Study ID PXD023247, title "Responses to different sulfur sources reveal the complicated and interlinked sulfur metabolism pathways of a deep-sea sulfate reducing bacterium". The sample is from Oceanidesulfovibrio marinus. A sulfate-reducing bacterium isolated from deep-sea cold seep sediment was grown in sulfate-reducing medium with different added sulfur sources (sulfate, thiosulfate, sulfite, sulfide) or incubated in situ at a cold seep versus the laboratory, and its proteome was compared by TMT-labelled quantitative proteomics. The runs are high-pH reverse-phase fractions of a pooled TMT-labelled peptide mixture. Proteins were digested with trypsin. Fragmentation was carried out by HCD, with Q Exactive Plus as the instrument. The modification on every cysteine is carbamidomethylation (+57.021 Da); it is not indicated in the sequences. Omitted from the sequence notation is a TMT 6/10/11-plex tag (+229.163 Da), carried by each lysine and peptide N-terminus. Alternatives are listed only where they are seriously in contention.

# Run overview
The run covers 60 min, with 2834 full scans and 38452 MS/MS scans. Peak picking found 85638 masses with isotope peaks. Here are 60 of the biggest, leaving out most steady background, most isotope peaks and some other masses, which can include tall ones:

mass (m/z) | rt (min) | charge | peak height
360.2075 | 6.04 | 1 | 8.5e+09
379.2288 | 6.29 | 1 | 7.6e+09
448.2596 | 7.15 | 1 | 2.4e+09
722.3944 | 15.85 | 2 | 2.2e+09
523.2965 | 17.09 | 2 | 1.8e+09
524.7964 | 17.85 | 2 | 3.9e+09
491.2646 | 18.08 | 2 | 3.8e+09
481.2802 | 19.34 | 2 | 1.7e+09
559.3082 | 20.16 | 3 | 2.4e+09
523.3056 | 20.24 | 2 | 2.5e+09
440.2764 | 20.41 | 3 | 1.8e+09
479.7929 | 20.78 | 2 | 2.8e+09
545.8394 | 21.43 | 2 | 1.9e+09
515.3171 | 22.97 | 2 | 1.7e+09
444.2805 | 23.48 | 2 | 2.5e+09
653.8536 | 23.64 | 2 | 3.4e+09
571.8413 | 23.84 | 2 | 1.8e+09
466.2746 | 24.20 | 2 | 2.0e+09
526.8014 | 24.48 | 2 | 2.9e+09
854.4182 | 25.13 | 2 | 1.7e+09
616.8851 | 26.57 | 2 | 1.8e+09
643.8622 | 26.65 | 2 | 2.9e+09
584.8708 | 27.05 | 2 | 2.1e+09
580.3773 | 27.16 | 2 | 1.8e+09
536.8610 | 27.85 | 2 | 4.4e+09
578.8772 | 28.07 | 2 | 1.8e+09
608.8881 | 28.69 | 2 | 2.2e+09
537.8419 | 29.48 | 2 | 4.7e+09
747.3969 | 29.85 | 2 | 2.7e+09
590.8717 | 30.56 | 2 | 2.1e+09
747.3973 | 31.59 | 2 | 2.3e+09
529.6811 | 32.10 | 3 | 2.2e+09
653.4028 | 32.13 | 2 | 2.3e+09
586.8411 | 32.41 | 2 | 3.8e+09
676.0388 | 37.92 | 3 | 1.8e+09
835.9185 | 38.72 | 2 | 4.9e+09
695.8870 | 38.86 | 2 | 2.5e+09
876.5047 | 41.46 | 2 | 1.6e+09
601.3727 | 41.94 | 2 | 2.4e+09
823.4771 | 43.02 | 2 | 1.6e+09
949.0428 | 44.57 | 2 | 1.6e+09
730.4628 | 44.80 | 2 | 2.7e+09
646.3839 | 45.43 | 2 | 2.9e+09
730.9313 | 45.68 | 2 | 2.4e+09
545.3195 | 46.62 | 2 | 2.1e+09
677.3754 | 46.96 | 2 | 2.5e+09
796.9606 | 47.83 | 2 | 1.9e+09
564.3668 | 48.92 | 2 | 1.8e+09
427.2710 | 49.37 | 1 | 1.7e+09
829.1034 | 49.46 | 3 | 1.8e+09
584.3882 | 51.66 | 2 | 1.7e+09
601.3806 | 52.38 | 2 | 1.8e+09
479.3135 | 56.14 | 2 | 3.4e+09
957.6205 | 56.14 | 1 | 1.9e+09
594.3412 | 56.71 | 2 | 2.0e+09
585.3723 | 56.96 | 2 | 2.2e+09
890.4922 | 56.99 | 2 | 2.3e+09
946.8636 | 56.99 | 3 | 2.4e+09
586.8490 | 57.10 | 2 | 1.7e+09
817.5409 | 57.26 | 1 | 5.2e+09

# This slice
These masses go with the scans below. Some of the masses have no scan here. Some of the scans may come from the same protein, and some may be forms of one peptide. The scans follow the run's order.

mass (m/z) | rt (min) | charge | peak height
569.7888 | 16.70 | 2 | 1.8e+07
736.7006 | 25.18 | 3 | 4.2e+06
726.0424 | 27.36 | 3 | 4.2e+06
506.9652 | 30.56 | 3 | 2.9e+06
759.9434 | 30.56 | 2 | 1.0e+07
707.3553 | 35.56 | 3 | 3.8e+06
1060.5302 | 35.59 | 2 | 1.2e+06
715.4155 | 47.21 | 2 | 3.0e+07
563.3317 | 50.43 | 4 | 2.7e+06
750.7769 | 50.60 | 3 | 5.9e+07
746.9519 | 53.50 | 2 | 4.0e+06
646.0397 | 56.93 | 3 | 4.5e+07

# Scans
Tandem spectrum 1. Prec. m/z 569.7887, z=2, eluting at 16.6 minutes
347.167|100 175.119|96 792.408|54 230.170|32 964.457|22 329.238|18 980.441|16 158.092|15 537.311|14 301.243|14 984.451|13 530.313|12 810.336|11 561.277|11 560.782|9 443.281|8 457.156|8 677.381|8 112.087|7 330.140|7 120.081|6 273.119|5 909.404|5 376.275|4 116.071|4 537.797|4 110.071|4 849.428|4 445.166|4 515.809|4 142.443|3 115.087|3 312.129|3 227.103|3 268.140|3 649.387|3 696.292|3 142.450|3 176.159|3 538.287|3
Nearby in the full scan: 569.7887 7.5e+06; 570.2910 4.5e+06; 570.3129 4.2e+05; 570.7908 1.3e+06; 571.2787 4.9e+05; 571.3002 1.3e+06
Annotation: {"112.09": "immonium R-NH3", "120.08": "immonium F", "158.09": "y1-NH3", "175.12": "y1", "230.17": "whole tag", "273.12": "y2-NH3", "301.24": "a1", "329.24": "b1", "330.14": "y3-NH3", "347.17": "y3", "443.28": "b2", "445.17": "y4-NH3", "530.31": "b3", "560.78": "prec-H2O²⁺", "561.28": "prec-NH3²⁺", "649.39": "a4", "677.38": "b4", "696.29": "y6", "792.41": "b5", "810.34": "y7", "849.43": "b6", "964.46": "b7"}
Likeliest peptide: VNSFDGDR - 99%

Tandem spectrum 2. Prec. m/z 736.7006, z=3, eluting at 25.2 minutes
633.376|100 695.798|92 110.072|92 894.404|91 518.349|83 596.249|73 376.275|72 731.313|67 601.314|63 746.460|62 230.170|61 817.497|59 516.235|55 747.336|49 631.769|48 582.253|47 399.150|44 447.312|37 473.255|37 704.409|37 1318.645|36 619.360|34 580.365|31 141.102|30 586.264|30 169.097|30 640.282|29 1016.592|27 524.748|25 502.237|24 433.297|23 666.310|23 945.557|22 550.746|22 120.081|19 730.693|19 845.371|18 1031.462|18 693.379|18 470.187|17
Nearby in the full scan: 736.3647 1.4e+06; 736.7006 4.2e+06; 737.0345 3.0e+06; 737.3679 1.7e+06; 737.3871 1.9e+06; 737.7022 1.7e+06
Annotation: {"110.07": "immonium H", "120.08": "immonium F", "230.17": "whole tag", "376.28": "y1", "447.31": "y2", "516.24": "b7²⁺", "518.35": "y3", "596.25": "b8²⁺", "631.77": "b9²⁺", "633.38": "y4", "695.80": "b10²⁺", "730.69": "prec-NH3³⁺", "731.31": "b11²⁺", "746.46": "y5", "747.34": "b5", "817.50": "y6", "845.37": "b13²⁺", "894.40": "b6", "945.56": "y7", "1016.59": "y8", "1031.46": "b7"}
Likeliest peptide: DGSEEFHCAQAIDAAK with an M+1 precursor - 99%

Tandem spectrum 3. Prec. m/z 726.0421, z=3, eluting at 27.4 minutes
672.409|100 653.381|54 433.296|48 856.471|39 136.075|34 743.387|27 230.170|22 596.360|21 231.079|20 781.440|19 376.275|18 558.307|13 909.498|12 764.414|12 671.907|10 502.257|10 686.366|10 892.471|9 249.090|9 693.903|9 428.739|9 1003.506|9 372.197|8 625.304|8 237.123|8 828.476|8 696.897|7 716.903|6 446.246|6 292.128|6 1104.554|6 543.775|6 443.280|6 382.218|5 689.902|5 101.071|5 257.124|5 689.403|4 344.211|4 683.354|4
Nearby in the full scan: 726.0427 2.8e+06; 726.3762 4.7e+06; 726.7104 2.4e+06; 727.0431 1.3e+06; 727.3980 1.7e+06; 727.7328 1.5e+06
Annotation: {"101.07": "immonium Q", "136.08": "immonium Y", "230.17": "whole tag", "231.08": "internal-M[Oxidation]T-H2O", "249.09": "internal-M[Oxidation]T", "257.12": "internal-QQ", "292.13": "internal-YQ", "344.21": "b1", "376.28": "y1", "433.30": "y2", "443.28": "b2", "558.31": "b3", "596.36": "y3", "653.38": "y4", "686.37": "b4", "743.39": "b5", "764.41": "y5-NH3", "781.44": "y5", "828.48": "a6", "856.47": "b6", "892.47": "y6-NH3", "909.50": "y6", "1003.51": "b7", "1104.55": "b8"}
Likeliest peptide: NVDQGIM[Oxidation]TYQQGYGK - 99%

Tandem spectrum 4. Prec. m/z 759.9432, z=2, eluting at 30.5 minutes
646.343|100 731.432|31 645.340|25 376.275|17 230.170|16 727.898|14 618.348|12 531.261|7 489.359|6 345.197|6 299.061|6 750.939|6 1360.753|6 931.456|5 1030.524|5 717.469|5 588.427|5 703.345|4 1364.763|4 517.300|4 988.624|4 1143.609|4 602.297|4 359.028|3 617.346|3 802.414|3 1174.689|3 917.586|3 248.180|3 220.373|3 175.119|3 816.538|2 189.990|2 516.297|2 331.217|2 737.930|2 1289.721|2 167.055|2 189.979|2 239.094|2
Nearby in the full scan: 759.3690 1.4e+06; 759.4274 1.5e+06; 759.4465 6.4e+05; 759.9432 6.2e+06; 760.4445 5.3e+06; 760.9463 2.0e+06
Annotation: {"230.17": "whole tag", "345.20": "b1", "376.28": "y1", "489.36": "y2", "531.26": "b3", "588.43": "y3", "602.30": "b4", "703.35": "b5", "717.47": "y4", "750.94": "prec-H2O²⁺", "802.41": "b6", "816.54": "y5", "917.59": "y6", "931.46": "b7", "988.62": "y7", "1030.52": "b8", "1143.61": "b9", "1174.69": "y9"}
Likeliest peptide: DGEATVEVIK - 99%

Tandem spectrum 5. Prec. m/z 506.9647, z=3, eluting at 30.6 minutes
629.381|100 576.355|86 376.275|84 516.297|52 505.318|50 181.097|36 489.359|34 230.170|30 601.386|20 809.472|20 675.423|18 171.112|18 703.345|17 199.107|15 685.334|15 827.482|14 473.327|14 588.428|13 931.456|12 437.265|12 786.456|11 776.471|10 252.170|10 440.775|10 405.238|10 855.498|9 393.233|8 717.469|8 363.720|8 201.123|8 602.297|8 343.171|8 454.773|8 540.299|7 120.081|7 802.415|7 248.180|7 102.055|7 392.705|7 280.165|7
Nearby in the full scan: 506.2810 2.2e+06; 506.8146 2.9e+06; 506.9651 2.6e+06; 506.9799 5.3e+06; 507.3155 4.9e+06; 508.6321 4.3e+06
The same neutral mass as scan 4, in a different charge state and at about the same time. The peaks in common include that scan's b4, b5, b6, b7, y1, y2, y3 and y4.
Annotation: {"102.06": "immonium E", "230.17": "whole tag", "376.28": "y1", "489.36": "y2", "588.43": "y3", "602.30": "b4", "685.33": "b5-H2O", "703.35": "b5", "717.47": "y4", "802.42": "b6", "931.46": "b7"}
Likeliest peptide: DGEATVEVIK - 99%

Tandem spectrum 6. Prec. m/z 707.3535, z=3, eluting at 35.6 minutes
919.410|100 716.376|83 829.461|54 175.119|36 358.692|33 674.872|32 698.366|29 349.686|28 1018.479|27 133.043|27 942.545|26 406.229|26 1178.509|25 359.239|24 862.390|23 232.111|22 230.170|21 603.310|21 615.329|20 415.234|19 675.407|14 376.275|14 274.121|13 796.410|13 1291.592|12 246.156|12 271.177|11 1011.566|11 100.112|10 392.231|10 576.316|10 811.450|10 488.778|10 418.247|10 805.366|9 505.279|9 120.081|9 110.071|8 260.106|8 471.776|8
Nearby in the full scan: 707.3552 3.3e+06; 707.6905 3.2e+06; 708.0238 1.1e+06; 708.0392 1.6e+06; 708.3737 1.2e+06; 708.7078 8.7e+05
Annotation: {"133.04": "immonium C(cam)", "175.12": "y1", "230.17": "whole tag", "232.11": "internal-CV-CO", "260.11": "internal-CV", "271.18": "y2-NH3", "274.12": "internal-IC", "359.24": "y3", "603.31": "y5", "615.33": "b4", "698.37": "b5-H2O", "716.38": "b5", "805.37": "y7", "811.45": "b6-H2O", "829.46": "b6", "862.39": "y8", "919.41": "y9", "942.55": "b7", "1018.48": "y10", "1178.51": "y11", "1291.59": "y12"}
Likeliest peptide: AEANTIICVGGSDEDALR - 99%

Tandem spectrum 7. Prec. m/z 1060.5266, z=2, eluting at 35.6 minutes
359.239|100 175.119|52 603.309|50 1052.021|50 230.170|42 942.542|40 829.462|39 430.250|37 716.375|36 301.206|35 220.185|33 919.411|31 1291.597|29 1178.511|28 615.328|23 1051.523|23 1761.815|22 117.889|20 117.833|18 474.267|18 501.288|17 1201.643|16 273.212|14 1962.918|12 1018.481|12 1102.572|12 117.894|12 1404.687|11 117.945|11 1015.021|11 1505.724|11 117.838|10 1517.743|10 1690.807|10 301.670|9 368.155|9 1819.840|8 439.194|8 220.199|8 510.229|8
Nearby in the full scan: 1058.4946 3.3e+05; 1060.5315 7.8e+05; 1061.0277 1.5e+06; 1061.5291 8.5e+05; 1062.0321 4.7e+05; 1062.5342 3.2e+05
Same neutral mass as scan 6, at another charge and at about the same time. The peaks in common include scan 6's b7, y1, y3, y5, y9, y10, y11 and y12.
Annotation: {"175.12": "y1", "230.17": "whole tag", "273.21": "a1", "301.21": "b1", "359.24": "y3", "430.25": "b2", "474.27": "y4", "501.29": "b3", "603.31": "y5", "615.33": "b4", "716.38": "b5", "829.46": "b6", "919.41": "y9", "942.54": "b7", "1018.48": "y10", "1051.52": "prec-H2O²⁺", "1052.02": "prec-NH3²⁺", "1102.57": "b8", "1178.51": "y11", "1201.64": "b9", "1291.60": "y12", "1404.69": "y13", "1505.72": "y14", "1517.74": "b13", "1690.81": "y16", "1761.82": "b15", "1819.84": "y17"}
Likeliest peptide: AEANTIICVGGSDEDALR - 99%

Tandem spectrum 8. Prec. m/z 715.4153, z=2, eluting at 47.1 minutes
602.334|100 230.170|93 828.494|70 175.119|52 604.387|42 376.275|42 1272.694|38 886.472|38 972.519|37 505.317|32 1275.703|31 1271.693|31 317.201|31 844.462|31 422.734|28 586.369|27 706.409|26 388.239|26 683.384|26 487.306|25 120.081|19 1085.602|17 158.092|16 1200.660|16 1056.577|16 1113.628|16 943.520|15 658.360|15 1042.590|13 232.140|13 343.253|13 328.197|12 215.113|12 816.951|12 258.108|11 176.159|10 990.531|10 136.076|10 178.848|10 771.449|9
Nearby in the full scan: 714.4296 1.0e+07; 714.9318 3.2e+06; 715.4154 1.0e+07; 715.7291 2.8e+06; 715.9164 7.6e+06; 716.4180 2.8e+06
Annotation: {"158.09": "y1-NH3", "175.12": "y1", "215.11": "y2-NH3", "230.17": "whole tag", "232.14": "y2", "258.11": "internal-EQ", "317.20": "b1", "328.20": "y3-NH3", "388.24": "b2", "487.31": "b3", "586.37": "y5", "602.33": "b4", "706.41": "prec-H2O²⁺", "828.49": "y7", "844.46": "b6", "943.52": "y8", "972.52": "b7", "1042.59": "y9", "1085.60": "b8", "1113.63": "y10"}
Likeliest peptide: SAVDIEQLLGR - 99%

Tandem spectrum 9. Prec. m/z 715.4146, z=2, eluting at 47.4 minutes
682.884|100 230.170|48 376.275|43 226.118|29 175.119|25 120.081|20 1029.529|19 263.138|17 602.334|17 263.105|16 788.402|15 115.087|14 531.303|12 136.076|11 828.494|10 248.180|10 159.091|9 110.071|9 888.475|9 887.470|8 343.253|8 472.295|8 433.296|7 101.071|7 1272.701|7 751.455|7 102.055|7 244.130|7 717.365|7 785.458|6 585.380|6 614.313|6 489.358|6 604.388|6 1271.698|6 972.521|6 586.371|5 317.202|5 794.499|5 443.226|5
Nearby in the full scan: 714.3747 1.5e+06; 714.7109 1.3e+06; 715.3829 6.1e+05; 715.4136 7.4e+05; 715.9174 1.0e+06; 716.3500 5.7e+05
Same precursor as scan 8 and at about the same time. Recurring here: scan 8's b1, b4, b7, y1, y5 and y7.
Annotation: {"101.07": "immonium Q", "102.06": "immonium E", "175.12": "y1", "230.17": "whole tag", "317.20": "b1", "586.37": "y5", "602.33": "b4", "828.49": "y7", "972.52": "b7"}
Likeliest peptide: SAVDIEQLLGR - 90%

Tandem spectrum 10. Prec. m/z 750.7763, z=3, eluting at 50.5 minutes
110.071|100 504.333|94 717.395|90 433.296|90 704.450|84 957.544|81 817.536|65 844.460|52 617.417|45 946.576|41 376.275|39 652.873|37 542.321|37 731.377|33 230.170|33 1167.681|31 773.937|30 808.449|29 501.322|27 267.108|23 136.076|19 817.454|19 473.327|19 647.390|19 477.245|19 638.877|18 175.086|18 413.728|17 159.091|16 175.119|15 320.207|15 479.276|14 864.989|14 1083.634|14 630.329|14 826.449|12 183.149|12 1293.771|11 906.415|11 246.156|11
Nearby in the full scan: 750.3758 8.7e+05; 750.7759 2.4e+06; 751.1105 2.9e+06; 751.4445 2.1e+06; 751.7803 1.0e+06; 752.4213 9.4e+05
Annotation: {"110.07": "immonium H", "230.17": "whole tag", "267.11": "internal-HE", "376.28": "y1", "433.30": "y2", "477.25": "internal-PLHE", "504.33": "y3", "542.32": "y8²⁺", "617.42": "y4", "630.33": "b4", "638.88": "y10-NH3²⁺", "647.39": "y10²⁺", "652.87": "b10²⁺", "704.45": "y5", "717.40": "b11²⁺", "731.38": "b5", "773.94": "b12²⁺", "808.45": "b13-H2O²⁺", "817.45": "b13²⁺", "817.54": "y6", "826.45": "b6-H2O", "844.46": "b6", "864.99": "b14-H2O²⁺", "946.58": "y7", "957.54": "b7", "1083.63": "y8", "1167.68": "b9", "1293.77": "y10"}
Likeliest peptide: DEGVTILPLHELSLAGK - 99%

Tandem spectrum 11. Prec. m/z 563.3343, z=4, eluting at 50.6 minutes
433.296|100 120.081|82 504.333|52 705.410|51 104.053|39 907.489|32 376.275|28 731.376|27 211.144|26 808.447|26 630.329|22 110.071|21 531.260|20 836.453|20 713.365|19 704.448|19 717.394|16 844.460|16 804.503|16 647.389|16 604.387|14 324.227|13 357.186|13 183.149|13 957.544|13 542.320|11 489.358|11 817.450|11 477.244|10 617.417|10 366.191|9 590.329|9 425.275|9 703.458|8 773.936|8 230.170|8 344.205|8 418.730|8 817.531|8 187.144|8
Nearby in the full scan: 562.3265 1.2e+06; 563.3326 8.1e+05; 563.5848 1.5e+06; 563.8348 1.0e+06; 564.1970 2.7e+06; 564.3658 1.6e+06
The same neutral mass as scan 10, in a different charge state and at about the same time. Shared peaks include scan 10's y1, y2, y3, y4, y5, y6, y8²⁺ and y10²⁺.
Annotation: {"110.07": "immonium H", "183.15": "internal-LP-CO", "211.14": "internal-LP", "230.17": "whole tag", "324.23": "internal-ILP", "376.28": "y1", "425.28": "internal-TILP", "433.30": "y2", "477.24": "internal-PLHE", "504.33": "y3", "531.26": "b3", "542.32": "y8²⁺", "590.33": "internal-PLHEL", "617.42": "y4", "630.33": "b4", "647.39": "y10²⁺", "704.45": "y5", "713.37": "b5-H2O", "717.39": "b11²⁺", "731.38": "b5", "773.94": "b12²⁺", "808.45": "b13-H2O²⁺", "817.45": "b13²⁺", "817.53": "y6", "844.46": "b6", "957.54": "b7"}
Likeliest peptide: DEGVTILPLHELSLAGK - 99%

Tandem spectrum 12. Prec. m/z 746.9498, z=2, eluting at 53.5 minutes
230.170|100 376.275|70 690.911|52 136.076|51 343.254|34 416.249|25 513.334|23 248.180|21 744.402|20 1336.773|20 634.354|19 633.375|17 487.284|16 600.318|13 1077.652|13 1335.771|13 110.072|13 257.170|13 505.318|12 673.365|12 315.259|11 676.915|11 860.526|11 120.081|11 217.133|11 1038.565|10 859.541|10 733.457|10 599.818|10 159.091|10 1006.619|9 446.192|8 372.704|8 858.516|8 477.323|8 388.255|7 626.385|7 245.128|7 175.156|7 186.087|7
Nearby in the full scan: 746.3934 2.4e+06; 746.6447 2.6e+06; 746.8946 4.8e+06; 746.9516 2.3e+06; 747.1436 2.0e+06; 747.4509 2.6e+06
Annotation: {"120.08": "immonium F", "159.09": "immonium W", "230.17": "whole tag", "376.28": "y1", "388.26": "a1", "416.25": "b1", "487.28": "b2", "505.32": "y2", "633.38": "y3", "634.35": "b3", "859.54": "y5", "860.53": "b5", "1006.62": "y6", "1077.65": "y7"}
Likeliest peptide: WAFLLQEK - 99%

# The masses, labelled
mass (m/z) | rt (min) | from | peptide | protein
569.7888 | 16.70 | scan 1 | VNSFDGDR | Restriction endonuclease subunit R (A0ABX6NGR6)
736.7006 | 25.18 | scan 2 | DGSEEFHCAQAIDAAK with an M+1 precursor | Restriction endonuclease subunit R (A0ABX6NGR6)
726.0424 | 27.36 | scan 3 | NVDQGIM[Oxidation]TYQQGYGK | N-acyl homoserine lactonase family protein (A0A6P1ZP11)
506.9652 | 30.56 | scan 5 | DGEATVEVIK | Restriction endonuclease subunit R (A0ABX6NGR6)
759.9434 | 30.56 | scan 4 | DGEATVEVIK | Restriction endonuclease subunit R (A0ABX6NGR6)
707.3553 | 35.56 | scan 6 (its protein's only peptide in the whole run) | AEANTIICVGGSDEDALR | CheW-like domain-containing protein (A0ABX6NET8) (rests on one peptide)
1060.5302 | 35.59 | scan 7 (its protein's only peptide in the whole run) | AEANTIICVGGSDEDALR | CheW-like domain-containing protein (A0ABX6NET8) (rests on one peptide)
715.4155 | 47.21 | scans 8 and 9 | SAVDIEQLLGR | Restriction endonuclease subunit R (A0ABX6NGR6)
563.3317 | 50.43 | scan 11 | DEGVTILPLHELSLAGK | N-acyl homoserine lactonase family protein (A0A6P1ZP11)
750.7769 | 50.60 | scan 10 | DEGVTILPLHELSLAGK | N-acyl homoserine lactonase family protein (A0A6P1ZP11)
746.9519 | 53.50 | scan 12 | WAFLLQEK | N-acyl homoserine lactonase family protein (A0A6P1ZP11)
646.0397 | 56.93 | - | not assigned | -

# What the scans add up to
- Scans 1, 2, 4, 5, 8 and 9: 4 peptides of Restriction endonuclease subunit R (E8L03_10900, A0ABX6NGR6). These scans cover residues 314-323, 388-398, 488-495 and 766-781 of its 878 residues.
- Scans 3, 10, 11 and 12: 3 peptides of N-acyl homoserine lactonase family protein (DQK91_05165, A0A6P1ZP11). These scans cover residues 14-28, 35-42 and 222-238 of its 241 residues.